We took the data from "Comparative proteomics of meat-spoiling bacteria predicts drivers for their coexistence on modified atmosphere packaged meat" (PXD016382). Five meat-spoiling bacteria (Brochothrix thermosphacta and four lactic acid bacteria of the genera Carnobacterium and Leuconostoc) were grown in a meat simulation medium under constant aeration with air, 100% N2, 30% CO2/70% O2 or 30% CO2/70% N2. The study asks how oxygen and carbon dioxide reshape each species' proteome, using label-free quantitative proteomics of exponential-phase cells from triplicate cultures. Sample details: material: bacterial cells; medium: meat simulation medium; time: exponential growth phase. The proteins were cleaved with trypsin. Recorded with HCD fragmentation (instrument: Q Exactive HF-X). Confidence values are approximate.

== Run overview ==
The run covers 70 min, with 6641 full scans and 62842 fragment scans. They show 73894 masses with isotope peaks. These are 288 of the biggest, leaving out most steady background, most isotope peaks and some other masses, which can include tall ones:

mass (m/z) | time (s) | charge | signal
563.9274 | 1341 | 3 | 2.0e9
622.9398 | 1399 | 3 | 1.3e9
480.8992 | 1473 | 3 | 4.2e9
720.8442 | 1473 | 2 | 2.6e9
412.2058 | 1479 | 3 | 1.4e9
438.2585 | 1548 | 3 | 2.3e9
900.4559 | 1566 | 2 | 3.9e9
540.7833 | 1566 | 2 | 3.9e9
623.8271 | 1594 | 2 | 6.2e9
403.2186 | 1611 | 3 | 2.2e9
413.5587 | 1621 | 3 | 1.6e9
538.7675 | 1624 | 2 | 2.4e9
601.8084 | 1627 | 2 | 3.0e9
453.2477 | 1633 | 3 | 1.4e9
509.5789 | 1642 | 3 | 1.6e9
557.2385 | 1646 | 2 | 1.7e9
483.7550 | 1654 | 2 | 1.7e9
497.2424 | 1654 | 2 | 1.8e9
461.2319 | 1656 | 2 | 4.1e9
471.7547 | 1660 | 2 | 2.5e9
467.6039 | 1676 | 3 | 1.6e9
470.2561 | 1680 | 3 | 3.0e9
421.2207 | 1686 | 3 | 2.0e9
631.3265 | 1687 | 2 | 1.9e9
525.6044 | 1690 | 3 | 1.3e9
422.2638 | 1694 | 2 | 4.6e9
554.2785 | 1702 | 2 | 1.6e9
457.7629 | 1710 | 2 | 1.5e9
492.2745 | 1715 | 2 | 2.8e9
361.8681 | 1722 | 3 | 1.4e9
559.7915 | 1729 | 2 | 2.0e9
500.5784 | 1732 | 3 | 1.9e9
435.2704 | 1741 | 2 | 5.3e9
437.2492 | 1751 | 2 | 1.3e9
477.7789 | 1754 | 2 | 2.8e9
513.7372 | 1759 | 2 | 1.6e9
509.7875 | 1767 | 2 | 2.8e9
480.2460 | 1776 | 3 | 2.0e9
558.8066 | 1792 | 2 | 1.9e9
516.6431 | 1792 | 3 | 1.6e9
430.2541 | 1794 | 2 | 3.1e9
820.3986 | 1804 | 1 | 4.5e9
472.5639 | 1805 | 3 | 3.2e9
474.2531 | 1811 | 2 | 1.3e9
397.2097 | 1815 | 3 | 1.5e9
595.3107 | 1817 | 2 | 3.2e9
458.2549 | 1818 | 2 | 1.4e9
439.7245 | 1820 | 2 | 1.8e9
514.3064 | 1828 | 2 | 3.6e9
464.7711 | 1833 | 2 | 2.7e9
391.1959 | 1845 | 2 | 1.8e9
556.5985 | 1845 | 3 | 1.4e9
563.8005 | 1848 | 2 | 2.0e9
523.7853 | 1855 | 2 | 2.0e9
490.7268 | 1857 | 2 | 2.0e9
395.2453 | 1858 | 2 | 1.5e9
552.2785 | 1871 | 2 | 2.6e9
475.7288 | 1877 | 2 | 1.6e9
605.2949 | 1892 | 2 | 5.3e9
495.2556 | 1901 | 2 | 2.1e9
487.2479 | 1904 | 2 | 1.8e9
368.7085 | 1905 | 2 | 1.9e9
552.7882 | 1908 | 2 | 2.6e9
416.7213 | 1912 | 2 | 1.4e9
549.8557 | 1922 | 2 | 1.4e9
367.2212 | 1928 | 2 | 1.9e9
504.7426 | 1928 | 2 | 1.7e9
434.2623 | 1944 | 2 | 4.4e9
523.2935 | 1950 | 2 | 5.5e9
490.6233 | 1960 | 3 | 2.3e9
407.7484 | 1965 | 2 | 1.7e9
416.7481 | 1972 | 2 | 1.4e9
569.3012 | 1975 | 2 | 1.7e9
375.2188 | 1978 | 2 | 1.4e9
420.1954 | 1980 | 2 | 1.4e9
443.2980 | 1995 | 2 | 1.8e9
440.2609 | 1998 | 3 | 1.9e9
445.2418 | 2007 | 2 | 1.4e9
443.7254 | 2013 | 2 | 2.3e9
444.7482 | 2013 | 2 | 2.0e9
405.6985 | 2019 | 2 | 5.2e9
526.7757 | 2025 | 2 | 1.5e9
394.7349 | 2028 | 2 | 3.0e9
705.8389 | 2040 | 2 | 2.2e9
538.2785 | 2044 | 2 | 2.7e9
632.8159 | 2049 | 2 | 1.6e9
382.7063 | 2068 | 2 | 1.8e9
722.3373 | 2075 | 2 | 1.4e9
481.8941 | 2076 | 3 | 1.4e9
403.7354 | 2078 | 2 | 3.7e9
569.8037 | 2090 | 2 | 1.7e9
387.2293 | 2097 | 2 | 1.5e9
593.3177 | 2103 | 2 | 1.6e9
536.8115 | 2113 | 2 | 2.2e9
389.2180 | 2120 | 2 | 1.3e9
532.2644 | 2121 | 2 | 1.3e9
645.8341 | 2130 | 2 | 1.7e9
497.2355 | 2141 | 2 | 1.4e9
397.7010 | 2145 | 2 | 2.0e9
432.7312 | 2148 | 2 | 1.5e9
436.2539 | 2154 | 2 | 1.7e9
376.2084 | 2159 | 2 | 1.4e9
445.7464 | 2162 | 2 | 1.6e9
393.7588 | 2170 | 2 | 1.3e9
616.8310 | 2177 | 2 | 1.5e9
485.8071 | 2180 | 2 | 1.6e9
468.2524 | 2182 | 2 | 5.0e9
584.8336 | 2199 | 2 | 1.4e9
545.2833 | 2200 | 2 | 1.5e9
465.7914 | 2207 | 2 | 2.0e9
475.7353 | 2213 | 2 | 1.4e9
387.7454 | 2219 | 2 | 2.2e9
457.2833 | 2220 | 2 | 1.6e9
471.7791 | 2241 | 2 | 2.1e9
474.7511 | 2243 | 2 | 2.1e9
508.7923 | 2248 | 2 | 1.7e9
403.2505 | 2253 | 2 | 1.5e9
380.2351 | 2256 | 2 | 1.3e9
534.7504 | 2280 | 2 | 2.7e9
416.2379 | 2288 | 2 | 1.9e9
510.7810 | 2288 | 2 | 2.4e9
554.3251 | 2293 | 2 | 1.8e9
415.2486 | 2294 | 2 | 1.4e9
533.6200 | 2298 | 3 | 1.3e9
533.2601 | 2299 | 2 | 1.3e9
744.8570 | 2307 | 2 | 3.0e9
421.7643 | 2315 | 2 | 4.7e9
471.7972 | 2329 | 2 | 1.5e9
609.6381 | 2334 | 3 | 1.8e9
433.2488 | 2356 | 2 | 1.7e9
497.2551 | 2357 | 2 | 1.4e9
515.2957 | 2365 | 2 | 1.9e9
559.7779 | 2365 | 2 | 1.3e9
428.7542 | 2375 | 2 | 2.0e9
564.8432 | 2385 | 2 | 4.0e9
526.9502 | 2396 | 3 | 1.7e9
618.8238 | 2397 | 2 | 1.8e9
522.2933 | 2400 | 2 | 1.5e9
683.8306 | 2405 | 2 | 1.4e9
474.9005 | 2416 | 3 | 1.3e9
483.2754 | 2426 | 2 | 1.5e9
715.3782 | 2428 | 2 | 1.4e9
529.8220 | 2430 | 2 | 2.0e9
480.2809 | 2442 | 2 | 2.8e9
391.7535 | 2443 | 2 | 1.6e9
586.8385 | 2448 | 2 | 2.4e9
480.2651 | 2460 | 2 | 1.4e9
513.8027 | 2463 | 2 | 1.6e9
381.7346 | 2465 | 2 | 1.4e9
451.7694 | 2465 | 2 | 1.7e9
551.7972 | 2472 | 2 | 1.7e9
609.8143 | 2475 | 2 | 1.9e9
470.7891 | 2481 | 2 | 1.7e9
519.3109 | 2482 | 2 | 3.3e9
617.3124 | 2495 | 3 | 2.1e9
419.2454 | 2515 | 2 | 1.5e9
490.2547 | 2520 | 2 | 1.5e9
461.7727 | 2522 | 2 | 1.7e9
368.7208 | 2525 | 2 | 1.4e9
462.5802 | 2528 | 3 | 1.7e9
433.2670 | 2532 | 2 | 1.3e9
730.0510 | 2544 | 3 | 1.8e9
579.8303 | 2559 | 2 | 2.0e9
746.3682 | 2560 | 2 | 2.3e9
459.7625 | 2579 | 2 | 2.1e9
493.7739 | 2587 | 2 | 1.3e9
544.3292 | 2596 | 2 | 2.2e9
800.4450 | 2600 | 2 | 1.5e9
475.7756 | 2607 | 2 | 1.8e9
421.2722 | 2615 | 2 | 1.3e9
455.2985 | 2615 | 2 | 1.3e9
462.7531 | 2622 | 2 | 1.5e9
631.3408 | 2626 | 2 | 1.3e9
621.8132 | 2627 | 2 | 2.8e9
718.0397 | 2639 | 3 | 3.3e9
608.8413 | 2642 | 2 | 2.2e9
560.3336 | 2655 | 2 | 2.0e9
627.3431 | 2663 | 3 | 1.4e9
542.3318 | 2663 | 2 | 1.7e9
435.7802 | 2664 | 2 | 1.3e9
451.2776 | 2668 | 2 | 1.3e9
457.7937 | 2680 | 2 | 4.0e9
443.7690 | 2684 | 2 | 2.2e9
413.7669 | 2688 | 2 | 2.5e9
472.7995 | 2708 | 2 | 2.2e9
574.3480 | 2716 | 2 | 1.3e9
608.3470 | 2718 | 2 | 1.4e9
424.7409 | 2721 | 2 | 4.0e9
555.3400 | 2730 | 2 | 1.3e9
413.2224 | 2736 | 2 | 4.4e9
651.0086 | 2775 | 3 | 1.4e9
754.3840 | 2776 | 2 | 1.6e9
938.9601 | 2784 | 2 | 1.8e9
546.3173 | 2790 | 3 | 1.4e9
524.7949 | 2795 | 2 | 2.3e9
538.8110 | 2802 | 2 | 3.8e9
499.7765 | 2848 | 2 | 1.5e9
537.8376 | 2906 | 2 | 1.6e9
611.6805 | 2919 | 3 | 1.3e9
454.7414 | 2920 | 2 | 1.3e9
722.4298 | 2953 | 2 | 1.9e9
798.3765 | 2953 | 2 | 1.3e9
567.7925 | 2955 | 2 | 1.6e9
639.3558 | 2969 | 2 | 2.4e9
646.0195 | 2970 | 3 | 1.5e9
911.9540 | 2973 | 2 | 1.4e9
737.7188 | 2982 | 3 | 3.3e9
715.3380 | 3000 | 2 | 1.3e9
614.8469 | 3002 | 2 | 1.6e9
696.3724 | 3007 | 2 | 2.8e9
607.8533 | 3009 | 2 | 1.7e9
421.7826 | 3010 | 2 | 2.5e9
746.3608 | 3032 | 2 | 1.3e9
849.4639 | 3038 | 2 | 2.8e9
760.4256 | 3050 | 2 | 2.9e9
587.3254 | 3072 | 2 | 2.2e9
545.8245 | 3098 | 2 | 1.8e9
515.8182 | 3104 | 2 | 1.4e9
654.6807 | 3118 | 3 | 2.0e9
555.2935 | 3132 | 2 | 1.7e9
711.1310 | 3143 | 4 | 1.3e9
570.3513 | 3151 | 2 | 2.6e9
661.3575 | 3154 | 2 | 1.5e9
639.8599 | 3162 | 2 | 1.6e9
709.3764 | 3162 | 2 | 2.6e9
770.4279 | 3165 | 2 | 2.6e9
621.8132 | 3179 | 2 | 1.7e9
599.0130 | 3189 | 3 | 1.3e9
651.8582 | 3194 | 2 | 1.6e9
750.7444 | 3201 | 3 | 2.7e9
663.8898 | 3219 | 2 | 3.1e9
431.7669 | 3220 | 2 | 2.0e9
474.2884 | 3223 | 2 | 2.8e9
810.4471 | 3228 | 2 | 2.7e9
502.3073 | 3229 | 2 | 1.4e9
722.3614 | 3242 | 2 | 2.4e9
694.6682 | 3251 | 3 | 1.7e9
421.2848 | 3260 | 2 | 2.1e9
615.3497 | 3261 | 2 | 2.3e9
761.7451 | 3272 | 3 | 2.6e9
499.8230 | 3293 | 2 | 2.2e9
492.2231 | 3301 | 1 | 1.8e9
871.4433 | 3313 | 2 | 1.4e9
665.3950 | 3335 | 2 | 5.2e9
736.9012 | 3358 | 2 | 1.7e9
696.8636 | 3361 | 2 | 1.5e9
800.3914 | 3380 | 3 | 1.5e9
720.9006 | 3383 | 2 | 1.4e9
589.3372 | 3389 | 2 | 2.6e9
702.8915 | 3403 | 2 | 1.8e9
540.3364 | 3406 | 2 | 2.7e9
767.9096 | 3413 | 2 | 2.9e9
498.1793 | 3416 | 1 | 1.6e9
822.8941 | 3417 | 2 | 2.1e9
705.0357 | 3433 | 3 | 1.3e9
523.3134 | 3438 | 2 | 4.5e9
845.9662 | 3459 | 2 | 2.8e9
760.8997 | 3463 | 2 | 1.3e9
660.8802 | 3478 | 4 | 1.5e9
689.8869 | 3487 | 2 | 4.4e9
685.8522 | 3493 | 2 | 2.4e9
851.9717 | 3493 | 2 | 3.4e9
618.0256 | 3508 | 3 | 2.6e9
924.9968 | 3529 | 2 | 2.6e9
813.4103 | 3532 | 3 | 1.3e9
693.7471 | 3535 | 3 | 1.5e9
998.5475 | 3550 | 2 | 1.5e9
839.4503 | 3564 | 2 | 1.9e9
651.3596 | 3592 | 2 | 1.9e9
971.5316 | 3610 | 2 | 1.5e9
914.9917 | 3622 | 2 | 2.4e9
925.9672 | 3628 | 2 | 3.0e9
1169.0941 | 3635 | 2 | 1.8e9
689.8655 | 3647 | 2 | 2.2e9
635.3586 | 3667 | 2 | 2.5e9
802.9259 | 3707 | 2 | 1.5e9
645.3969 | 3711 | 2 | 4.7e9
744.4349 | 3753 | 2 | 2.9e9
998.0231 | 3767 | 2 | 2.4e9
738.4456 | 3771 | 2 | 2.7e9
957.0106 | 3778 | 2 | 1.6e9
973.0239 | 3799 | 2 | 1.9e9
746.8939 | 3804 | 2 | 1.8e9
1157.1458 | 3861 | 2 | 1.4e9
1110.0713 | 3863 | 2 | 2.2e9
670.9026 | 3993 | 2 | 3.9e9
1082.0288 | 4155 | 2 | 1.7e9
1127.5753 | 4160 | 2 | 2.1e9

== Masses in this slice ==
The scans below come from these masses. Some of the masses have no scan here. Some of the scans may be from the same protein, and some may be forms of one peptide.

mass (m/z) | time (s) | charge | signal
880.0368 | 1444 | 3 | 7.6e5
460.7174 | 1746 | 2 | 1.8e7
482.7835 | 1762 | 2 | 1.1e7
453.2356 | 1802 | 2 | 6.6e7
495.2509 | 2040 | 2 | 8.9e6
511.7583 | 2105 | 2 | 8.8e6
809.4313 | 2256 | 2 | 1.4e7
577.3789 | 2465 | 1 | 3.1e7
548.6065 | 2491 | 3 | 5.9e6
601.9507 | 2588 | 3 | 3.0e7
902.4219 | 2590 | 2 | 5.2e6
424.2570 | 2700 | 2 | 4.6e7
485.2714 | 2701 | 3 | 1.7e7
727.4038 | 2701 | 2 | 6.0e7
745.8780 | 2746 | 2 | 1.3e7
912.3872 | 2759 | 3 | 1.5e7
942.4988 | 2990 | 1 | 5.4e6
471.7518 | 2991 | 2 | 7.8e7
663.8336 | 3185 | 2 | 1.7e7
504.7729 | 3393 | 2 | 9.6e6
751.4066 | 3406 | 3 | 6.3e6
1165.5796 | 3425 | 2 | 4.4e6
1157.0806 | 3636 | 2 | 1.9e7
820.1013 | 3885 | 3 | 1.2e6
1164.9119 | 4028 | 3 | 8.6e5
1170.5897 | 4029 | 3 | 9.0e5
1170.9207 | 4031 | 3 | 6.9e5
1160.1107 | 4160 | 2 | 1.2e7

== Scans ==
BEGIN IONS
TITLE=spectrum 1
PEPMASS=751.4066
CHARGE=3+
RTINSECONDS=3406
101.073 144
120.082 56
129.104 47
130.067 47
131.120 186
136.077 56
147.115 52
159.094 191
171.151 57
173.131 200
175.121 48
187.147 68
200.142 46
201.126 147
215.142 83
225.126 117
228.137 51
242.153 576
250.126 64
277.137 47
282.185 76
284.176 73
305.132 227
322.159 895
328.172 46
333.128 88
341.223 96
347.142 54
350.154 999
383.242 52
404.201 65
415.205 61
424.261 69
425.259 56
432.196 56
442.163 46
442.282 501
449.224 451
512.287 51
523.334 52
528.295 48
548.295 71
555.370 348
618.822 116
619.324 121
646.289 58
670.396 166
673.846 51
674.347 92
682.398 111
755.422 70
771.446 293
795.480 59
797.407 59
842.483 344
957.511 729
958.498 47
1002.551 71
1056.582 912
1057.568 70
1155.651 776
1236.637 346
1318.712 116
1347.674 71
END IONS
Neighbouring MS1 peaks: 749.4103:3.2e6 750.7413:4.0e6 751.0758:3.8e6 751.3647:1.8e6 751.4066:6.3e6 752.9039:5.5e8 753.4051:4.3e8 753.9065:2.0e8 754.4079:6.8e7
Potential peptides: unassigned

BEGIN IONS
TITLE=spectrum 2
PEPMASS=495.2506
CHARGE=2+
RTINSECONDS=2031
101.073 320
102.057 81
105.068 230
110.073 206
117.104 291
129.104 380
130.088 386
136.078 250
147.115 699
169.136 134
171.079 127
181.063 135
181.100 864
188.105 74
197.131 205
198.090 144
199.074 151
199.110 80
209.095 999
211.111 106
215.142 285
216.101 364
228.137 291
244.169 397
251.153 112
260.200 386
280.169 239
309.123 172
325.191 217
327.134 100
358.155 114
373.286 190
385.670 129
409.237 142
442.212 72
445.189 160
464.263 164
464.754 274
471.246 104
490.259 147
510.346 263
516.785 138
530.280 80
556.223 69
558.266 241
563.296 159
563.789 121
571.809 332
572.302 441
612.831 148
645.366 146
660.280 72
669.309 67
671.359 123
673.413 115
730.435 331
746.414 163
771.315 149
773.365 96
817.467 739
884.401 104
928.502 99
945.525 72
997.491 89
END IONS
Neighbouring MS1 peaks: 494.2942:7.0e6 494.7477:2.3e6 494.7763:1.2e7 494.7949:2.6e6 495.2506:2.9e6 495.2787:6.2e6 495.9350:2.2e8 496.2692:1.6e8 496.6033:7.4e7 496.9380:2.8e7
Potential peptides: not identified

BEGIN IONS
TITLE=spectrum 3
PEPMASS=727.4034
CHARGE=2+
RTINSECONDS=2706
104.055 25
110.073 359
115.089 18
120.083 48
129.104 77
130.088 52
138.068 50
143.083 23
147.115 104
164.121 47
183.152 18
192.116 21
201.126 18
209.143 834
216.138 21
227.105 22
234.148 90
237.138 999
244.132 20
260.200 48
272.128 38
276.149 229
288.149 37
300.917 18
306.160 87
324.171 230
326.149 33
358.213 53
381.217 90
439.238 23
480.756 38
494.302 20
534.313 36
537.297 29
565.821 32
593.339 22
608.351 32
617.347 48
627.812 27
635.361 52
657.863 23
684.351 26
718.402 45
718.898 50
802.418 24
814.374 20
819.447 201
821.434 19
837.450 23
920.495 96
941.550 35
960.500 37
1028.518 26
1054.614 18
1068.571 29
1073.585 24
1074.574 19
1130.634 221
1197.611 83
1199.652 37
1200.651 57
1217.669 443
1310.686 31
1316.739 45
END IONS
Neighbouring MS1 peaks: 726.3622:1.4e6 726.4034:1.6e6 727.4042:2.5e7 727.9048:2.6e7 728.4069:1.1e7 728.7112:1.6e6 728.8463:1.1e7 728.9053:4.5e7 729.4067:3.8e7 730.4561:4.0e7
Potential peptides: {"HVSPITPNNLFSK": "99%"}
Labelled peaks: 147.115 is y1 | 234.148 is y2 | 381.217 is y3 | 494.302 is y4 | 608.351 is y5 | 819.447 is y7 | 920.495 is y8 | 1130.634 is y10 | 565.821 is y10²⁺ | 1217.669 is y11 | 1316.739 is y12 | 237.138 is b2 | 324.171 is b3 | 534.313 is b5 | 635.361 is b6 | 960.500 is b9 | 480.756 is b9²⁺ | 1073.585 is b10 | 537.297 is b10²⁺ | 129.104 is y1-H2O | 130.088 is y1-NH3 | 216.138 is y2-H2O | 802.418 is y7-NH3 | 1199.652 is y11-H2O | 1200.651 is y11-NH3 | 306.160 is b3-H2O | 617.347 is b6-H2O | 209.143 is a2 | 718.402 is prec-H2O²⁺ | 326.149 is PNN internal | 439.238 is PNNL internal | 110.073 is Imm-H | 120.083 is Imm-F | 718.898 is prec-H2O²⁺+i

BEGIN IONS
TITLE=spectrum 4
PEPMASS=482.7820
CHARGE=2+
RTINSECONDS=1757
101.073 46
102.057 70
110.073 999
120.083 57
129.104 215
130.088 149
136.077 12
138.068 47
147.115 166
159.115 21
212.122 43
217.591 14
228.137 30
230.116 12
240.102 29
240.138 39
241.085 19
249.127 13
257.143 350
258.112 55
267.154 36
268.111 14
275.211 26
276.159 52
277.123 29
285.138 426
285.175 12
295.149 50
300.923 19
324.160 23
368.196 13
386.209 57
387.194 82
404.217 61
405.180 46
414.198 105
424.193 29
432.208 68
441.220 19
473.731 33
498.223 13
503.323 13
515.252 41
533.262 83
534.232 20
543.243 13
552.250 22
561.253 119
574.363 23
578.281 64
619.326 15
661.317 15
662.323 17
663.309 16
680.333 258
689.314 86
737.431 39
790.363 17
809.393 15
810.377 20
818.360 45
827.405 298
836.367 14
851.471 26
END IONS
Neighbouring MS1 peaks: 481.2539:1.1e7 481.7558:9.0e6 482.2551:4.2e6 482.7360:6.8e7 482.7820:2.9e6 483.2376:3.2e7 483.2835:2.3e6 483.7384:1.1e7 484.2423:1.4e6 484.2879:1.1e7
Potential peptides: {"INYALDKK": "90%"}
Labelled peaks: 147.115 is y1 | 275.211 is y2 | 503.323 is y4 | 574.363 is y5 | 737.431 is y6 | 851.471 is y7 | 228.137 is b2 | 129.104 is y1-H2O | 130.088 is y1-NH3 | 136.077 is Imm-Y
Probable second peptide in the scan: HFFEQEK, 2+, precursor 482.74. Ions: 276.159 is y2 | 285.138 is b2 | 404.217 is y3 | 432.208 is b3 | 533.262 is y4 | 561.253 is b4 | 680.333 is y5 | 689.314 is b5 | 818.360 is b6 | 827.405 is y6

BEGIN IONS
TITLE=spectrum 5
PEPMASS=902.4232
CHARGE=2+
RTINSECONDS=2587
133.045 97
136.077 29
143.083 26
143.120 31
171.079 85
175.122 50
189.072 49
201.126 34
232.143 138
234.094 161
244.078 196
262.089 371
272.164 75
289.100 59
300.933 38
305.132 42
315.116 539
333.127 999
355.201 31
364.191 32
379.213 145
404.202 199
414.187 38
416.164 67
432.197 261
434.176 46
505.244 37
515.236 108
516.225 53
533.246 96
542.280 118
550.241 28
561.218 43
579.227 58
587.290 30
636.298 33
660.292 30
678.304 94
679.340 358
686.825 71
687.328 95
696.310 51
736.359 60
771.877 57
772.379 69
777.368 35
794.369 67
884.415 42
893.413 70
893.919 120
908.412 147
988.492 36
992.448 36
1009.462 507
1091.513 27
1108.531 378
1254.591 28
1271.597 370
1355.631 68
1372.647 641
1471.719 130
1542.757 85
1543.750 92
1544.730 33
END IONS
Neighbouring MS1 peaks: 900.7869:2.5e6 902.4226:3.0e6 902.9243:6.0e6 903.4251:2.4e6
Potential peptides: {"C(+57.02)TAVTYVTNDHYFGR": "99%"}
Labelled peaks: 175.122 is y1 | 232.143 is y2 | 379.213 is y3 | 542.280 is y4 | 679.340 is y5 | 794.369 is y6 | 908.412 is y7 | 1009.462 is y8 | 1108.531 is y9 | 1271.597 is y10 | 636.298 is y10²⁺ | 1372.647 is y11 | 686.825 is y11²⁺ | 1471.719 is y12 | 736.359 is y12²⁺ | 1542.757 is y13 | 771.877 is y13²⁺ | 262.089 is b2 | 333.127 is b3 | 432.197 is b4 | 533.246 is b5 | 696.310 is b6 | 1091.513 is y9-NH3 | 1355.631 is y11-NH3 | 244.078 is b2-H2O | 315.116 is b3-H2O | 414.187 is b4-H2O | 515.236 is b5-H2O | 678.304 is b6-H2O | 777.368 is b7-H2O | 133.045 is a1 | 234.094 is a2 | 305.132 is a3 | 404.202 is a4 | 893.413 is prec-H2O²⁺ | 201.126 is VT internal | 272.164 is TAV internal | 364.191 is VTY internal | 416.164 is DHY internal | 136.077 is Imm-Y | 687.328 is y11²⁺+i | 772.379 is y13²⁺+i | 893.919 is prec-H2O²⁺+i | 1543.750 is y13+i

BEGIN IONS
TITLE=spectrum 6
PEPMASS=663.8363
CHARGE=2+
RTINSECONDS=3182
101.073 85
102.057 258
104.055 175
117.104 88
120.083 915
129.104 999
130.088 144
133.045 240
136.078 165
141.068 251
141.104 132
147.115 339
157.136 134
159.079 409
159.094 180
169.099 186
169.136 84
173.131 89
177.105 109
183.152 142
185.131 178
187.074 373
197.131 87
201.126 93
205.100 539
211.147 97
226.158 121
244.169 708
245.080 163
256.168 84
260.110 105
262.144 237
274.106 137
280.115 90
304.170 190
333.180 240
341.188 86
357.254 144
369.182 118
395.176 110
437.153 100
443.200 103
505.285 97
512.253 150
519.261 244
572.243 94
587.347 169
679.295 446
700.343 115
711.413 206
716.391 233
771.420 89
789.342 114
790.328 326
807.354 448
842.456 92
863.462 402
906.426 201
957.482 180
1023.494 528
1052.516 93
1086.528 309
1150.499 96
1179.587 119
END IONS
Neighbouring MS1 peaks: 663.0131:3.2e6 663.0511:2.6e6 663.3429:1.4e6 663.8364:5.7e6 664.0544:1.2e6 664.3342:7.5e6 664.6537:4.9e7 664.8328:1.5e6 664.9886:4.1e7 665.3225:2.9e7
Potential peptides: {"FGVC(+57.02)FETELPK": "90%"}
Labelled peaks: 147.115 is y1 | 244.169 is y2 | 357.254 is y3 | 587.347 is y5 | 716.391 is y6 | 863.462 is y7 | 1023.494 is y8 | 512.253 is y8²⁺ | 1179.587 is y10 | 205.100 is b2 | 304.170 is b3 | 129.104 is y1-H2O | 130.088 is y1-NH3 | 226.158 is y2-H2O | 177.105 is a2 | 437.153 is C(+57.02)FE internal | 102.057 is Imm-E | 120.083 is Imm-F | 133.045 is Imm-C(cam)

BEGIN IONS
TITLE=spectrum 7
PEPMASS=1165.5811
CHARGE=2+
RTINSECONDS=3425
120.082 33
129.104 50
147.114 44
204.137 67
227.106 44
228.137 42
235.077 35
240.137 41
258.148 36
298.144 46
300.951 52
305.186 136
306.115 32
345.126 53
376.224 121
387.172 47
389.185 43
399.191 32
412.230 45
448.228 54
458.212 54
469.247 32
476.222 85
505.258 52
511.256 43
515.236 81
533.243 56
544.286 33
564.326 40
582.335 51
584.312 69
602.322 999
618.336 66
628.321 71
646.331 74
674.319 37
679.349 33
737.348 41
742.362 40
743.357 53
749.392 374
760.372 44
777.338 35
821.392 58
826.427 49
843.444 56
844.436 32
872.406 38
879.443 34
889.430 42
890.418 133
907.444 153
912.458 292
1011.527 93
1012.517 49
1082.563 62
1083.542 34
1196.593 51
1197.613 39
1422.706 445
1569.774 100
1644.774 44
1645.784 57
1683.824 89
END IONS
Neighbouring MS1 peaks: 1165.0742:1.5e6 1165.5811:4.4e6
Potential peptides: {"GLSM(+15.99)AGLNFPENAVYFPEATGK with an M+1 precursor": "99%"}
Labelled peaks: 147.114 is y1 | 204.137 is y2 | 305.186 is y3 | 376.224 is y4 | 602.322 is y6 | 749.392 is y7 | 912.458 is y8 | 1011.527 is y9 | 1082.563 is y10 | 1422.706 is y13 | 1569.774 is y14 | 1683.824 is y15 | 258.148 is b3 | 476.222 is b5 | 533.243 is b6 | 646.331 is b7 | 760.372 is b8 | 907.444 is b9 | 129.104 is y1-H2O | 584.312 is y6-H2O | 240.137 is b3-H2O | 387.172 is b4-H2O | 458.212 is b5-H2O | 469.247 is b6-CH4SO | 515.236 is b6-H2O | 582.335 is b7-CH4SO | 628.321 is b7-H2O | 742.362 is b8-H2O | 843.444 is b9-CH4SO | 889.430 is b9-H2O | 890.418 is b9-NH3 | 448.228 is a5 | 618.336 is a7 | 879.443 is a9 | 227.106 is PE internal | 228.137 is LN internal | 235.077 is SM(+15.99) internal | 298.144 is PEA internal | 306.115 is SM(+15.99)A internal | 399.191 is PEAT internal | 511.256 is PENAV internal | 674.319 is PENAVY internal | 120.082 is Imm-F

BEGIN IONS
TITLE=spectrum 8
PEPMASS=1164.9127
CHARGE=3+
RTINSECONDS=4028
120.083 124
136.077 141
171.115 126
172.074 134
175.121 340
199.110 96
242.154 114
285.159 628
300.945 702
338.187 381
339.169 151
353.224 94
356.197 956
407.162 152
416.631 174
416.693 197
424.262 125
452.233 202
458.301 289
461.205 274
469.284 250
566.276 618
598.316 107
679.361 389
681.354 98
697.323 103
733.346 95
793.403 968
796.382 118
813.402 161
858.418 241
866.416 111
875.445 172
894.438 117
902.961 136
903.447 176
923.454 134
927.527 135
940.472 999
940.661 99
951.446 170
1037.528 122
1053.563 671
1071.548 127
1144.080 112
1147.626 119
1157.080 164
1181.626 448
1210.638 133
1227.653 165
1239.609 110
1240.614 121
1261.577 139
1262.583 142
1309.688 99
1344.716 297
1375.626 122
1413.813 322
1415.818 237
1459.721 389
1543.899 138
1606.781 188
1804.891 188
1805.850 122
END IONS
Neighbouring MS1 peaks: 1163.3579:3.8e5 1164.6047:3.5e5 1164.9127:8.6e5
Potential peptides: {"NGLAIYENPVGVMTNNPTFDYQLFNLNNYR with an M+1 precursor": "90%"}
Labelled peaks: 175.121 is y1 | 338.187 is y2 | 452.233 is y3 | 566.276 is y4 | 679.361 is y5 | 793.403 is y6 | 940.472 is y7 | 1053.563 is y8 | 1181.626 is y9 | 1606.781 is y12 | 1804.891 is y14 | 172.074 is b2 | 285.159 is b3 | 356.197 is b4 | 469.284 is b5 | 875.445 is b8 | 1227.653 is b12 | 923.454 is y7-NH3 | 894.438 is y14-NH3²⁺ | 339.169 is b4-NH3 | 858.418 is b8-NH3 | 1210.638 is b12-NH3 | 171.115 is GL internal | 199.110 is PT internal | 242.154 is QL internal | 353.224 is PVGV internal | 407.162 is YEN internal | 120.083 is Imm-F | 136.077 is Imm-Y

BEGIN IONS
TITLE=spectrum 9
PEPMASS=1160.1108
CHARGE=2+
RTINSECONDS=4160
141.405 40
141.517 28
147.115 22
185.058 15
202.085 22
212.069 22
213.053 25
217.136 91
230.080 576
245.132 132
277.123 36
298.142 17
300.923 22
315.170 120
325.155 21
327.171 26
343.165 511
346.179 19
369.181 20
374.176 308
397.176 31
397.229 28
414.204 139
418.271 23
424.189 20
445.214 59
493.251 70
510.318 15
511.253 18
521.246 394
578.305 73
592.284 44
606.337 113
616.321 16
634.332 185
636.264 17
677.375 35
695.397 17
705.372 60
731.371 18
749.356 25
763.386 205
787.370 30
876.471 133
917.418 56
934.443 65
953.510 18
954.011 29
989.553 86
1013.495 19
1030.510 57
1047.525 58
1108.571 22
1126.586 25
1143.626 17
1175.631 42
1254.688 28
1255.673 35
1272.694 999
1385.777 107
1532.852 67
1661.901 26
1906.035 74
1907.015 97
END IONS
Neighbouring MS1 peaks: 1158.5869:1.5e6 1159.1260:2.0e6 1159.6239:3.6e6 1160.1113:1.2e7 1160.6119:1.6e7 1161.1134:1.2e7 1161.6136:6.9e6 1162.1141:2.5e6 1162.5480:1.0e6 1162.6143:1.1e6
Potential peptides: {"DNIAPFEFIPWLLGQC(+57.02)GTIK": "99%"}
Labelled peaks: 147.115 is y1 | 418.271 is y4 | 578.305 is y5 | 763.386 is y7 | 876.471 is y8 | 989.553 is y9 | 1175.631 is y10 | 1272.694 is y11 | 1385.777 is y12 | 1532.852 is y13 | 1661.901 is y14 | 953.510 is y16²⁺ | 230.080 is b2 | 343.165 is b3 | 414.204 is b4 | 511.253 is b5 | 787.370 is b7 | 934.443 is b8 | 1047.525 is b9 | 1254.688 is y11-H2O | 1255.673 is y11-NH3 | 212.069 is b2-H2O | 213.053 is b2-NH3 | 325.155 is b3-H2O | 397.176 is b4-NH3 | 493.251 is b5-H2O | 917.418 is b8-NH3 | 1030.510 is b9-NH3 | 202.085 is a2 | 315.170 is a3 | 217.136 is PF-CO internal | 245.132 is PF internal | 277.123 is FE internal | 374.176 is PFE internal | 397.229 is IPW internal | 424.189 is FEF internal | 445.214 is APFE internal | 521.246 is PFEF internal | 634.332 is PFEFI internal | 695.397 is PWLLGQ internal | 954.011 is y16²⁺+i

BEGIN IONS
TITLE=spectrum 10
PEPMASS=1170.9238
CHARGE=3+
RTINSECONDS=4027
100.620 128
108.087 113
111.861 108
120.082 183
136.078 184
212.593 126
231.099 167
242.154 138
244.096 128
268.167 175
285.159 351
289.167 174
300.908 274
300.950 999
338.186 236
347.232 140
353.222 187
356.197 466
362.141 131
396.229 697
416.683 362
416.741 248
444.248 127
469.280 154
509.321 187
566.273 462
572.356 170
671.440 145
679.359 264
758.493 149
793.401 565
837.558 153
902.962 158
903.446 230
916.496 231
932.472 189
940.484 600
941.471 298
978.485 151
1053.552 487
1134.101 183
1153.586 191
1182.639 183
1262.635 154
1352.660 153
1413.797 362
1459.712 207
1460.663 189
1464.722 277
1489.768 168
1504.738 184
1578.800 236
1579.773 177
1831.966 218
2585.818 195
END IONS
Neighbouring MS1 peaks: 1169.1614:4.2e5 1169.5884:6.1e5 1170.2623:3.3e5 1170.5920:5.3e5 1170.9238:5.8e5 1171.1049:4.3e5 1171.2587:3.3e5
Potential peptides: {"NGLAIYENPVGVM(+15.99)TNNPTFDYQLFNLNNYR with an M+3 precursor": "70%", "NGLAIYENPVGVM(+15.99)TN(+0.98)NPTFDYQLFNLNNYR with an M+2 precursor": "5%", "NGLAIYEN(+0.98)PVGVM(+15.99)TNNPTFDYQLFNLNNYR with an M+2 precursor": "5%"}
Either deamidation, or the instrument picked a heavier isotope.
Labelled peaks for the leading candidate: 338.186 is y2 | 566.273 is y4 | 679.359 is y5 | 793.401 is y6 | 1053.552 is y8 | 1459.712 is y11 | 285.159 is b3 | 356.197 is b4 | 469.280 is b5 | 242.154 is GLA internal | 353.222 is PVGV internal | 120.082 is Imm-F | 136.078 is Imm-Y

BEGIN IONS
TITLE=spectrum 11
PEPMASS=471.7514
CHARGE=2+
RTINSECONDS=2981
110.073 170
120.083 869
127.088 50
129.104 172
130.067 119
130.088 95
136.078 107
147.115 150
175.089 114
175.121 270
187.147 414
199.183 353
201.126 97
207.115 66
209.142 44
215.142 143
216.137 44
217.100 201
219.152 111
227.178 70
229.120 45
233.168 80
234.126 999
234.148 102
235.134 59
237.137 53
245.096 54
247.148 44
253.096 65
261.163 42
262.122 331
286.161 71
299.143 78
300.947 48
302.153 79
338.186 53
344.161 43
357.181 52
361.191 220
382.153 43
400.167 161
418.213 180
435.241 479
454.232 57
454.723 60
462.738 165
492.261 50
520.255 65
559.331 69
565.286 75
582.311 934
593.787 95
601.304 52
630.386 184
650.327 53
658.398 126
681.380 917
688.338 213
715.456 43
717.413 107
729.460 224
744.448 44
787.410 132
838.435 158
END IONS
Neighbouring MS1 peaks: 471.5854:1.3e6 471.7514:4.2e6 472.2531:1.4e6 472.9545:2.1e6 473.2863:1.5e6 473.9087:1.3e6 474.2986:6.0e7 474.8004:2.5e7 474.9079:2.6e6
Potential peptides: {"NFVFPYR": "99%"}
Labelled peaks: 175.121 is y1 | 338.186 is y2 | 435.241 is y3 | 582.311 is y4 | 681.380 is y5 | 262.122 is b2 | 361.191 is b3 | 418.213 is y3-NH3 | 565.286 is y4-NH3 | 245.096 is b2-NH3 | 344.161 is b3-NH3 | 234.126 is a2 | 219.152 is FV-CO internal | 247.148 is FV internal | 120.083 is Imm-F | 136.078 is Imm-Y

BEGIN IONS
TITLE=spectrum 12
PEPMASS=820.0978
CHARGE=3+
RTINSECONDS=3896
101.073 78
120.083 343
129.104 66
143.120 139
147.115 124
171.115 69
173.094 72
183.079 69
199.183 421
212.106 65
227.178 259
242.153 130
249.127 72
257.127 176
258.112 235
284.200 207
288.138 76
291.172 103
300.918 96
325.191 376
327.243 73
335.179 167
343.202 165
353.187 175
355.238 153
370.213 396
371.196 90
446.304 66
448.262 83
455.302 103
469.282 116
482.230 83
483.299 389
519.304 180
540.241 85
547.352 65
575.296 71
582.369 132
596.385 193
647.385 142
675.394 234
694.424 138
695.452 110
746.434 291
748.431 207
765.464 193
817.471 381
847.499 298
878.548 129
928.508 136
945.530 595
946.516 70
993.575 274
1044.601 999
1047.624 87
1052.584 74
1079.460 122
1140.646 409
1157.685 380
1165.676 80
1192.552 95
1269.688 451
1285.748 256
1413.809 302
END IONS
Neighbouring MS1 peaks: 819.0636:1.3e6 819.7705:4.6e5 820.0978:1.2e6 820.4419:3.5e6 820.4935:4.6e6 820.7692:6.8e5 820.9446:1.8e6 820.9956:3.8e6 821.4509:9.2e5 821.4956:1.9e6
Potential peptides: {"MIGHYFGTGDIFASIVTGSVLSGK with an M+1 precursor": "90%"}
Labelled peaks: 147.115 is y1 | 291.172 is y3 | 647.385 is y7 | 748.431 is y8 | 847.499 is y9 | 1047.624 is y11 | 928.508 is y19²⁺ | 1079.460 is b10 | 540.241 is b10²⁺ | 1192.552 is b11 | 129.104 is y1-H2O | 120.083 is Imm-F

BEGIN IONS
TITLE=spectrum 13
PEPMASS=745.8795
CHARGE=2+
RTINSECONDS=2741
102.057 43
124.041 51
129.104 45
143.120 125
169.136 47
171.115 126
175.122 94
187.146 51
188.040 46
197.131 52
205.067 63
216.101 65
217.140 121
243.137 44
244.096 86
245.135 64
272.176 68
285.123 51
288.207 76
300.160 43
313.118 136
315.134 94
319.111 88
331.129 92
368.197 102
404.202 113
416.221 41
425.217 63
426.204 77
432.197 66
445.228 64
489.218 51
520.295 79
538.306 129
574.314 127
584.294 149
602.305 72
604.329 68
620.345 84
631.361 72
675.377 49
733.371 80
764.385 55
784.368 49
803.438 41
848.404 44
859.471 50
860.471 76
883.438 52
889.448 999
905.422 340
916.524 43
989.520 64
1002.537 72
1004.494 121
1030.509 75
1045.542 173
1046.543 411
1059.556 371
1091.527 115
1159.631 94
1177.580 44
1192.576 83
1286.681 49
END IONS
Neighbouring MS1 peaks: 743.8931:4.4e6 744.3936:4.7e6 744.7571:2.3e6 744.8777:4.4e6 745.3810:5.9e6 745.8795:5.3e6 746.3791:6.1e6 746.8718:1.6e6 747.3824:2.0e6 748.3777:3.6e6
Potential peptides: {"GM(+15.99)GGIGLPGDLSSASR": "90%"}
Labelled peaks: 175.122 is y1 | 620.345 is y6 | 889.448 is y9 | 445.228 is y9²⁺ | 1002.537 is y10 | 1059.556 is y11 | 1286.681 is y14 | 205.067 is b2 | 319.111 is b4 | 432.197 is b5 | 489.218 is b6 | 602.305 is b7 | 368.197 is b5-CH4SO | 425.217 is b6-CH4SO | 538.306 is b7-CH4SO | 584.294 is b7-H2O | 404.202 is a5
Probable second peptide in the scan: GLETSVGDEGGFAPR, 2+, precursor 746.37. Ions: 171.115 is b2 | 272.176 is y2 | 300.160 is b3 | 604.329 is y6 | 733.371 is y7 | 848.404 is y8 | 905.422 is y9 | 1004.494 is y10 | 1091.527 is y11 | 1192.576 is y12

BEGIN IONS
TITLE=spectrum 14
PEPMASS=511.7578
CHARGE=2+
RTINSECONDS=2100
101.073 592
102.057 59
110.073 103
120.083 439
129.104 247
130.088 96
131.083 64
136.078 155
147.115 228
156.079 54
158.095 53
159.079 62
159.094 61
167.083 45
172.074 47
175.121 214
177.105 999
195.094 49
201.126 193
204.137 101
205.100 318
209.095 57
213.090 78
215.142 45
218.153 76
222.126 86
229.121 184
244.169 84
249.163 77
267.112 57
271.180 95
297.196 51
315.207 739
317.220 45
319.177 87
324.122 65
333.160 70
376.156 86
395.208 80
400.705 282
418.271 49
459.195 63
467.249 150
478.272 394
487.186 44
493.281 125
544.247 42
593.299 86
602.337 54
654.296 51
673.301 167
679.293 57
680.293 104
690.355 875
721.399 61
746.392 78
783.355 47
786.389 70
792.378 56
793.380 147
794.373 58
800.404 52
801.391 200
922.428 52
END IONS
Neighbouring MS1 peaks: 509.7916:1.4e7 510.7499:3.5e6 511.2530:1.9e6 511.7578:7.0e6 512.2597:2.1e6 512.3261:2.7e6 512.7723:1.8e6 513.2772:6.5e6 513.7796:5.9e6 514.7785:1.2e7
Potential peptides: {"GFQPDYPAK": "99%"}
Labelled peaks: 147.115 is y1 | 218.153 is y2 | 315.207 is y3 | 478.272 is y4 | 593.299 is y5 | 690.355 is y6 | 205.100 is b2 | 333.160 is b3 | 129.104 is y1-H2O | 130.088 is y1-NH3 | 201.126 is y2-NH3 | 297.196 is y3-H2O | 800.404 is y7-H2O | 801.391 is y7-NH3 | 400.705 is y7-H2O²⁺ | 177.105 is a2 | 213.090 is PD internal | 376.156 is PDY internal | 544.247 is PDYPA internal | 101.073 is Imm-Q | 120.083 is Imm-F | 136.078 is Imm-Y

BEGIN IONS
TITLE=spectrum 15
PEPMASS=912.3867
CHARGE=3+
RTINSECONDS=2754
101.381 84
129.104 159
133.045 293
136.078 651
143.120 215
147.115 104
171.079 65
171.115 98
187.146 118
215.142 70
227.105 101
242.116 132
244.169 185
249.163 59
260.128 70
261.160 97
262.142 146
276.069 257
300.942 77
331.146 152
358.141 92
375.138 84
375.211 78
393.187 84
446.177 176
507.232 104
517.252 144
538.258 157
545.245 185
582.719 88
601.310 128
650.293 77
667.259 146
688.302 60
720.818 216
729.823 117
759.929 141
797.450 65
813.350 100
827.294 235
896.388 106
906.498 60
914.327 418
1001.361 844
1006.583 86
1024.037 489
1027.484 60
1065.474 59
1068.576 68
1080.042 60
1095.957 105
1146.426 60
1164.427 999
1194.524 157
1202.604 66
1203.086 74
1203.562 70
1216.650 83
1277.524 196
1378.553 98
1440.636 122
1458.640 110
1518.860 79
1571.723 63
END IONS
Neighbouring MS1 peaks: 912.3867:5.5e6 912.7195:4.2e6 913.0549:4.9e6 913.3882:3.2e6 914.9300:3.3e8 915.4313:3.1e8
Potential peptides: {"GLC(+57.02)DVGDGKYEYTIYSSC(+57.02)C(+57.02)NMDK": "99%"}
Labelled peaks: 147.115 is y1 | 262.142 is y2 | 393.187 is y3 | 507.232 is y4 | 667.259 is y5 | 827.294 is y6 | 914.327 is y7 | 1001.361 is y8 | 1164.427 is y9 | 582.719 is y9²⁺ | 1277.524 is y10 | 1378.553 is y11 | 1095.957 is y18²⁺ | 171.115 is b2 | 331.146 is b3 | 446.177 is b4 | 545.245 is b5 | 1065.474 is b10 | 1194.524 is b11 | 1458.640 is b13 | 729.823 is b13²⁺ | 1571.723 is b14 | 129.104 is y1-H2O | 1146.426 is y9-H2O | 1440.636 is b13-H2O | 720.818 is b13-H2O²⁺ | 143.120 is a2 | 517.252 is a5 | 187.146 is TI-CO internal | 215.142 is TI internal | 276.069 is C(+57.02)D internal | 375.138 is C(+57.02)DV internal | 133.045 is Imm-C(cam) | 136.078 is Imm-Y

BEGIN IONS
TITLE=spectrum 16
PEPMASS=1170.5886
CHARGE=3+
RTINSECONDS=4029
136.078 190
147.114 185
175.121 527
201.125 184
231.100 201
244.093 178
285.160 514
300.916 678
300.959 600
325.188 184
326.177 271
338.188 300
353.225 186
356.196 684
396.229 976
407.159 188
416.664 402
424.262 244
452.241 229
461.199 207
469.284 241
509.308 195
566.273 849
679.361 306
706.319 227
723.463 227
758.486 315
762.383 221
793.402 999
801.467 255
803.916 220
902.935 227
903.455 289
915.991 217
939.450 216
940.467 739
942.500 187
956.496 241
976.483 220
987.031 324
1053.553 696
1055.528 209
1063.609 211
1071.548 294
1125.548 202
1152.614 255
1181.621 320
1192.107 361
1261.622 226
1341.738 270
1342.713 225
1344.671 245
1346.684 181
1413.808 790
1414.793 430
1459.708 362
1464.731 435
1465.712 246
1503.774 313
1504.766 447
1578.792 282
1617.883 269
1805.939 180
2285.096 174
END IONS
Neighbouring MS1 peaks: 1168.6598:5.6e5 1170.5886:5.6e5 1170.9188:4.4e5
Potential peptides: {"NGLAIYENPVGVM(+15.99)TNNPTFDYQLFNLNNYR with an M+2 precursor": "75%", "NGLAIYENPVGVM(+15.99)TN(+0.98)NPTFDYQLFNLNNYR with an M+1 precursor": "5%", "NGLAIYENPVGVM(+15.99)TNN(+0.98)PTFDYQLFNLNNYR with an M+1 precursor": "5%"}
Either deamidation, or the instrument picked a heavier isotope.
Labelled peaks for the leading candidate: 175.121 is y1 | 338.188 is y2 | 566.273 is y4 | 679.361 is y5 | 793.402 is y6 | 940.467 is y7 | 1053.553 is y8 | 1181.621 is y9 | 1344.671 is y10 | 1459.708 is y11 | 902.935 is y14²⁺ | 285.160 is b3 | 356.196 is b4 | 469.284 is b5 | 1071.548 is b10 | 452.241 is b5-NH3 | 407.159 is YEN internal | 136.078 is Imm-Y

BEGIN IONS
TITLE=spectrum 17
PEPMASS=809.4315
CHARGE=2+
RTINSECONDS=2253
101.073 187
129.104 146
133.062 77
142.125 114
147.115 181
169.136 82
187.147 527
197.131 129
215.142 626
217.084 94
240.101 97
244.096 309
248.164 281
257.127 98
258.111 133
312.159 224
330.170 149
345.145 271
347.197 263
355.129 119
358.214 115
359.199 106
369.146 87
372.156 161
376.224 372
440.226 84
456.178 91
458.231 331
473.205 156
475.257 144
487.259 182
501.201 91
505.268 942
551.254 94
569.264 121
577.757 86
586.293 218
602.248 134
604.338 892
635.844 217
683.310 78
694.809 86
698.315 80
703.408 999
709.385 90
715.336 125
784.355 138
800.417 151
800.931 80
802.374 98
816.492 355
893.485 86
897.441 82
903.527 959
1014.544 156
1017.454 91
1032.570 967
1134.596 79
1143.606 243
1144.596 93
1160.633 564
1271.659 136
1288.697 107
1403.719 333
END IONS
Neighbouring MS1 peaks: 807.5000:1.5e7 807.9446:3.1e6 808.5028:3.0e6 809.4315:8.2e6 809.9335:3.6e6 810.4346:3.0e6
Potential peptides: {"ITDQQESIVVEQTK": "99%"}
Labelled peaks: 147.115 is y1 | 248.164 is y2 | 376.224 is y3 | 505.268 is y4 | 604.338 is y5 | 703.408 is y6 | 816.492 is y7 | 903.527 is y8 | 1032.570 is y9 | 1160.633 is y10 | 1288.697 is y11 | 1403.719 is y12 | 215.142 is b2 | 330.170 is b3 | 458.231 is b4 | 586.293 is b5 | 715.336 is b6 | 802.374 is b7 | 129.104 is y1-H2O | 358.214 is y3-H2O | 359.199 is y3-NH3 | 487.259 is y4-H2O | 1143.606 is y10-NH3 | 1271.659 is y11-NH3 | 635.844 is y11-H2O²⁺ | 197.131 is b2-H2O | 312.159 is b3-H2O | 569.264 is b5-NH3 | 698.315 is b6-NH3 | 784.355 is b7-H2O | 897.441 is b8-H2O | 187.147 is a2 | 217.084 is TD internal | 240.101 is QE-H2O internal | 244.096 is DQ internal | 257.127 is QQ internal | 258.111 is QE internal | 345.145 is TDQ internal | 372.156 is DQQ internal | 473.205 is TDQQ internal | 501.201 is DQQE internal | 101.073 is Imm-Q

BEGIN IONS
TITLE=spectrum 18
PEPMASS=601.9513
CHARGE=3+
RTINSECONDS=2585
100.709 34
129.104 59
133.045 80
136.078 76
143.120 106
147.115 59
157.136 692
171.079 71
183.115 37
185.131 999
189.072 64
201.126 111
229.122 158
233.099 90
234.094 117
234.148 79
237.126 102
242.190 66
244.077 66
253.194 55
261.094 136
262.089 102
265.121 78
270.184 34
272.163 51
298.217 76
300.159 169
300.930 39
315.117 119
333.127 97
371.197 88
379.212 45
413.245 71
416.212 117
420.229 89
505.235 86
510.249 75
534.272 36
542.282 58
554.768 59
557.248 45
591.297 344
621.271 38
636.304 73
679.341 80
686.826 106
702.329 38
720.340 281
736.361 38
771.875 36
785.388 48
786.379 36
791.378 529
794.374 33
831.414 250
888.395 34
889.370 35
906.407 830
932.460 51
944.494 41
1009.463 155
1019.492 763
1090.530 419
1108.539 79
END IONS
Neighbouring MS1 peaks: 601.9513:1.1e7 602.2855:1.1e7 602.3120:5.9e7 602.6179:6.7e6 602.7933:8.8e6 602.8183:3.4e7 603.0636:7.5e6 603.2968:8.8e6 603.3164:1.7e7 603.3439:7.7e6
The same neutral mass as scan 5, in a different charge state and at about the same time. The peaks in common include scan 5's y5, y6, y8, y9, y10²⁺, y11²⁺, y12²⁺ and y13²⁺.
Potential peptides: {"C(+57.02)TAVTYVTNDHYFGR": "99%"}
Labelled peaks: 379.212 is y3 | 542.282 is y4 | 679.341 is y5 | 794.374 is y6 | 1009.463 is y8 | 505.235 is y8²⁺ | 1108.539 is y9 | 554.768 is y9²⁺ | 636.304 is y10²⁺ | 686.826 is y11²⁺ | 736.361 is y12²⁺ | 771.875 is y13²⁺ | 262.089 is b2 | 333.127 is b3 | 1090.530 is y9-H2O | 244.077 is b2-H2O | 315.117 is b3-H2O | 133.045 is a1 | 234.094 is a2 | 136.078 is Imm-Y
Probable second peptide in the scan: IALDAEGNWSK, 2+, precursor 602.31. Ions: 147.115 is y1 | 185.131 is b2 | 234.148 is y2 | 298.217 is b3 | 413.245 is b4 | 420.229 is y3 | 534.272 is y4 | 591.297 is y5 | 720.340 is y6 | 791.378 is y7 | 906.407 is y8 | 1019.492 is y9

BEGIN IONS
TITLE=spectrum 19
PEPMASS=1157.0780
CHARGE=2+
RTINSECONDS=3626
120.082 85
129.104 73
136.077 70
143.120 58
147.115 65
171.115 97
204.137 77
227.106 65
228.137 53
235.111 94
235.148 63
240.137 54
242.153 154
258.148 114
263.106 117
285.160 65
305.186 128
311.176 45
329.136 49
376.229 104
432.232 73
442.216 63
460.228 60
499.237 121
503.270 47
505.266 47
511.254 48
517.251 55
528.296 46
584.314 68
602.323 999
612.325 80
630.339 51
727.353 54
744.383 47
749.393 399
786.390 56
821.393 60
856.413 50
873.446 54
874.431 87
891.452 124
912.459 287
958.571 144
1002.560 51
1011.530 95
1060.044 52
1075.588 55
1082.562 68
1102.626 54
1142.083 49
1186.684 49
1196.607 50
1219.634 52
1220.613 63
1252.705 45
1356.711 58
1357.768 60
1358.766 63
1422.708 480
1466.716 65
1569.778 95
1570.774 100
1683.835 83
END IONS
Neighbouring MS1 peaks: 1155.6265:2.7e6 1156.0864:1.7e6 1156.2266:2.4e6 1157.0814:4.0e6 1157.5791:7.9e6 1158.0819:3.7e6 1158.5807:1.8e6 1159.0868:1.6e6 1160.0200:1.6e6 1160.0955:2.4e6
Potential peptides: {"GLSMAGLNFPENAVYFPEATGK": "99%"}
Labelled peaks: 147.115 is y1 | 204.137 is y2 | 305.186 is y3 | 505.266 is y5 | 602.323 is y6 | 749.393 is y7 | 912.459 is y8 | 1011.530 is y9 | 1082.562 is y10 | 1196.607 is y11 | 1422.708 is y13 | 1569.778 is y14 | 1683.835 is y15 | 171.115 is b2 | 258.148 is b3 | 460.228 is b5 | 517.251 is b6 | 630.339 is b7 | 744.383 is b8 | 891.452 is b9 | 129.104 is y1-H2O | 584.314 is y6-H2O | 240.137 is b3-H2O | 442.216 is b5-H2O | 499.237 is b6-H2O | 612.325 is b7-H2O | 727.353 is b8-NH3 | 873.446 is b9-H2O | 874.431 is b9-NH3 | 143.120 is a2 | 432.232 is a5 | 227.106 is PE internal | 228.137 is LN internal | 242.153 is AGL internal | 285.160 is GLN internal | 511.254 is PENAV internal | 120.082 is Imm-F | 136.077 is Imm-Y | 1570.774 is y14+i

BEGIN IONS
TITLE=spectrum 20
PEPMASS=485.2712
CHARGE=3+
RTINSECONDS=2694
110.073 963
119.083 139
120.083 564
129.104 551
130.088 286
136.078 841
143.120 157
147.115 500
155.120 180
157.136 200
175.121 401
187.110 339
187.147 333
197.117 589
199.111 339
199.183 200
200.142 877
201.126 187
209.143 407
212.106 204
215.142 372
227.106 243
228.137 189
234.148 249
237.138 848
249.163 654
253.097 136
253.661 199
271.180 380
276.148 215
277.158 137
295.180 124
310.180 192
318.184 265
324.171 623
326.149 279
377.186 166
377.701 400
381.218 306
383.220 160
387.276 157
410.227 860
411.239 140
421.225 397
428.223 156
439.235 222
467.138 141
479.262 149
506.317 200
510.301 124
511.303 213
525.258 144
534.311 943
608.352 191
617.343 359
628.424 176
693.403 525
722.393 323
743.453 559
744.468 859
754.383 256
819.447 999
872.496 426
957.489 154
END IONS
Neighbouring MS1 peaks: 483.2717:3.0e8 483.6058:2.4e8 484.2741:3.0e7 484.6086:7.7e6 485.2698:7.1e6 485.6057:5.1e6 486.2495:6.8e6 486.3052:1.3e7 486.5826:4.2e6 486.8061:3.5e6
The same neutral mass as scan 3, at another charge and at about the same time. The peaks in common include scan 3's b2, b3, b5, y1, y2, y3, y5 and y7.
Potential peptides: {"HVSPITPNNLFSK": "99%"}
Labelled peaks: 147.115 is y1 | 234.148 is y2 | 381.218 is y3 | 608.352 is y5 | 722.393 is y6 | 819.447 is y7 | 410.227 is y7²⁺ | 237.138 is b2 | 324.171 is b3 | 421.225 is b4 | 534.311 is b5 | 318.184 is b6²⁺ | 129.104 is y1-H2O | 130.088 is y1-NH3 | 617.343 is b6-H2O | 209.143 is a2 | 506.317 is a5 | 187.110 is VS internal | 187.147 is IT-CO internal | 199.111 is TP internal | 200.142 is NL-CO internal | 212.106 is PN internal | 215.142 is IT internal | 228.137 is NL internal | 326.149 is PNN internal | 439.235 is PNNL internal | 110.073 is Imm-H | 120.083 is Imm-F

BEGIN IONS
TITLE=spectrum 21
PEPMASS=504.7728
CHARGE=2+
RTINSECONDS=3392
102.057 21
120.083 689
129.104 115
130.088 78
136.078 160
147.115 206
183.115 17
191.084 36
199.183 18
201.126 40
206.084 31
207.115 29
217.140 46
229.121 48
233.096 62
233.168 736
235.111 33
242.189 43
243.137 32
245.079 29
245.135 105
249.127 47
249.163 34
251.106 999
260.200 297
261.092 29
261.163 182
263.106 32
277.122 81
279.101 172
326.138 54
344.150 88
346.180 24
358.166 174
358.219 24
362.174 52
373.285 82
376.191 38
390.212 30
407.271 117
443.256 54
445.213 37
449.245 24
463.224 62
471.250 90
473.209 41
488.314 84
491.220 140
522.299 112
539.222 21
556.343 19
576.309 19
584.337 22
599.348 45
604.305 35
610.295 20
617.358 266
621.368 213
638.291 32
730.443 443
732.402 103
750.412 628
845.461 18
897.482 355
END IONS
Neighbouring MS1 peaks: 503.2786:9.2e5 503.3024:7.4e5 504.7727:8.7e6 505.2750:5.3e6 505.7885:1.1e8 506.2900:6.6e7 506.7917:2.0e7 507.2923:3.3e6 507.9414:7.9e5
Potential peptides: {"DYIEDLLK": "99%"}
Labelled peaks: 147.115 is y1 | 260.200 is y2 | 373.285 is y3 | 488.314 is y4 | 617.358 is y5 | 730.443 is y6 | 279.101 is b2 | 129.104 is y1-H2O | 130.088 is y1-NH3 | 242.189 is y2-H2O | 599.348 is y5-H2O | 261.092 is b2-H2O | 251.106 is a2 | 358.166 is IED internal | 471.250 is IEDL internal | 102.057 is Imm-E | 136.078 is Imm-Y

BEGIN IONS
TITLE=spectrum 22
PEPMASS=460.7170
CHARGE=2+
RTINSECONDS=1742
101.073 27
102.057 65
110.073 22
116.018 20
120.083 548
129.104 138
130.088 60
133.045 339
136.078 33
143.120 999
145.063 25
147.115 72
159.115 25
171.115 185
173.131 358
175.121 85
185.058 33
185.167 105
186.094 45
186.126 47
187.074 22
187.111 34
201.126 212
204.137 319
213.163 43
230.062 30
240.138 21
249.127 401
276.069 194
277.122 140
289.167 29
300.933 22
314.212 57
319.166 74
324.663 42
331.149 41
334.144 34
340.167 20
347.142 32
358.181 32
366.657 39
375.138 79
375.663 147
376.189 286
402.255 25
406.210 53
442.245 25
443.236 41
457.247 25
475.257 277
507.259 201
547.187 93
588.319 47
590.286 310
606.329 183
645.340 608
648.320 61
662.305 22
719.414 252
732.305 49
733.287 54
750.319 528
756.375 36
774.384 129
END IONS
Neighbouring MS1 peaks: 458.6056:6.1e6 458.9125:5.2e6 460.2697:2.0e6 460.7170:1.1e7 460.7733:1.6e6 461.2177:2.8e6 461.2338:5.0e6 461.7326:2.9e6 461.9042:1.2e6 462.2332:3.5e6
Relative to scan 15, the neutral mass is about 1814.72 Da lighter. The peaks in common include scan 15's b2, b3 and y1.
Potential peptides: {"GLC(+57.02)DVGDGK": "99%"}
Labelled peaks: 147.115 is y1 | 204.137 is y2 | 319.166 is y3 | 376.189 is y4 | 475.257 is y5 | 590.286 is y6 | 750.319 is y7 | 375.663 is y7²⁺ | 171.115 is b2 | 331.149 is b3 | 129.104 is y1-H2O | 130.088 is y1-NH3 | 186.126 is y2-H2O | 187.111 is y2-NH3 | 358.181 is y4-H2O | 457.247 is y5-H2O | 732.305 is y7-H2O | 733.287 is y7-NH3 | 366.657 is y7-H2O²⁺ | 143.120 is a2 | 276.069 is C(+57.02)D internal | 375.138 is C(+57.02)DV internal | 133.045 is Imm-C(cam)
Probable second peptide in the scan: FEGEGGAVR, 2+, precursor 461.23. Ions: 175.121 is y1 | 277.122 is b2 | 334.144 is b3 | 588.319 is y6 | 645.340 is y7 | 774.384 is y8

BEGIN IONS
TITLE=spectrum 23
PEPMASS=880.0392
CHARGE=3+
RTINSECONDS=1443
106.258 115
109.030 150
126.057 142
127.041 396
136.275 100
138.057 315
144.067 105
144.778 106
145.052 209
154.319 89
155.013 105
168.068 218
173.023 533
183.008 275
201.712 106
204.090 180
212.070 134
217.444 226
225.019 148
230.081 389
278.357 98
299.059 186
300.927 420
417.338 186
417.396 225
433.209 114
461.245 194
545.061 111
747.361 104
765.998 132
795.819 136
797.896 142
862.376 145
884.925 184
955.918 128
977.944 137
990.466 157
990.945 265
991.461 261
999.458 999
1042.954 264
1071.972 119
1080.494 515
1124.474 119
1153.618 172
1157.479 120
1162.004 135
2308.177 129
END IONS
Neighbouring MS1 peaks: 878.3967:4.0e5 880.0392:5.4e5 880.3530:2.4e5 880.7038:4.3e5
Potential peptides: no reliable match

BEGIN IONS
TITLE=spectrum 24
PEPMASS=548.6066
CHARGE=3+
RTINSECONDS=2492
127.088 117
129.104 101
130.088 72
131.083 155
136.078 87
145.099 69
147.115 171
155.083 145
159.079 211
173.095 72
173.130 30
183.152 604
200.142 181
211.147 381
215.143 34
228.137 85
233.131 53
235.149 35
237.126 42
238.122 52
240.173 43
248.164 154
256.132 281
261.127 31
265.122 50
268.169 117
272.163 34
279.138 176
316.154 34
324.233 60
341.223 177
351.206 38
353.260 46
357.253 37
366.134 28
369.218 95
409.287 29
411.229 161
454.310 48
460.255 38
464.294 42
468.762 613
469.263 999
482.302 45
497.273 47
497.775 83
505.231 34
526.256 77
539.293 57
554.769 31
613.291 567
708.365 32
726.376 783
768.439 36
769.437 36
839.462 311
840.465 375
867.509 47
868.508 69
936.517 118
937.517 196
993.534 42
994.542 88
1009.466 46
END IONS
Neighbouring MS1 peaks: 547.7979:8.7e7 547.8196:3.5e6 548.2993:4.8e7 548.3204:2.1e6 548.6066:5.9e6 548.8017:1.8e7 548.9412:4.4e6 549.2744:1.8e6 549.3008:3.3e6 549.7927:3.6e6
Potential peptides: unidentified

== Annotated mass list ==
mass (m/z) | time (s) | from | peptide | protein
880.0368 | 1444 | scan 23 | no label | -
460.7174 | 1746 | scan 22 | GLC(+57.02)DVGDGK | bsh
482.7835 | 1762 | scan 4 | INYALDKK | pyridoxal kinase (A0AAW9JLA6)
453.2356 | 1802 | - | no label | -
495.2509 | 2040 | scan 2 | no label | -
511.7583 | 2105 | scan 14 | GFQPDYPAK | pyridoxal kinase (A0AAW9JLA6)
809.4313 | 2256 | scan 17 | ITDQQESIVVEQTK | bsh
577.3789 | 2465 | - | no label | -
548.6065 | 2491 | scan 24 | no label | -
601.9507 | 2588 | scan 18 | C(+57.02)TAVTYVTNDHYFGR | bsh
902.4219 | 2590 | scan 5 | C(+57.02)TAVTYVTNDHYFGR | bsh
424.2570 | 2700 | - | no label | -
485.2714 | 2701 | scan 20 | HVSPITPNNLFSK | bsh
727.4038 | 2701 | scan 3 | HVSPITPNNLFSK | bsh
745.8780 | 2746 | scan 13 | GM(+15.99)GGIGLPGDLSSASR | bsh
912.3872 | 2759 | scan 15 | GLC(+57.02)DVGDGKYEYTIYSSC(+57.02)C(+57.02)NMDK | bsh
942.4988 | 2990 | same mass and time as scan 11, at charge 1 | NFVFPYR | bsh
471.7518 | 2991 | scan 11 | NFVFPYR | bsh
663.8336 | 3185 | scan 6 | FGVC(+57.02)FETELPK | pyridoxal kinase (A0AAW9JLA6)
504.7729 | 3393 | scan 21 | DYIEDLLK | pyridoxal kinase (A0AAW9JLA6)
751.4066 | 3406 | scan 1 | no label | -
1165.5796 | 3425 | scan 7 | GLSM(+15.99)AGLNFPENAVYFPEATGK with an M+1 precursor | bsh
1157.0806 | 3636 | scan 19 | GLSMAGLNFPENAVYFPEATGK | bsh
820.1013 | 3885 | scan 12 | MIGHYFGTGDIFASIVTGSVLSGK with an M+1 precursor | pyridoxal kinase (A0AAW9JLA6)
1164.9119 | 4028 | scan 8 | NGLAIYENPVGVMTNNPTFDYQLFNLNNYR with an M+1 precursor | bsh
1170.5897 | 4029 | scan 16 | NGLAIYENPVGVM(+15.99)TNNPTFDYQLFNLNNYR with an M+2 precursor (uncertain) | bsh
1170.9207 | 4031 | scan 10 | NGLAIYENPVGVM(+15.99)TNNPTFDYQLFNLNNYR with an M+3 precursor (uncertain) | bsh
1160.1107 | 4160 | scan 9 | DNIAPFEFIPWLLGQC(+57.02)GTIK | bsh

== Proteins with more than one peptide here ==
- Scans 3, 5, 7, 8, 9, 10, 11, 13, 15, 16, 17, 18, 19, 20 and 22: 10 peptides of choloylglycine hydrolase (bsh, A0AAW9JR58). These scans cover residues 2-16, 34-40, 72-113, 142-198, 208-223 and 259-281 of its 324 residues.
- Scans 4, 6, 12, 14 and 21: 5 peptides of pyridoxal kinase (RAK27_01480, A0AAW9JLA6). These scans cover residues 120-128, 162-169, 203-234 and 263-273 of its 279 residues.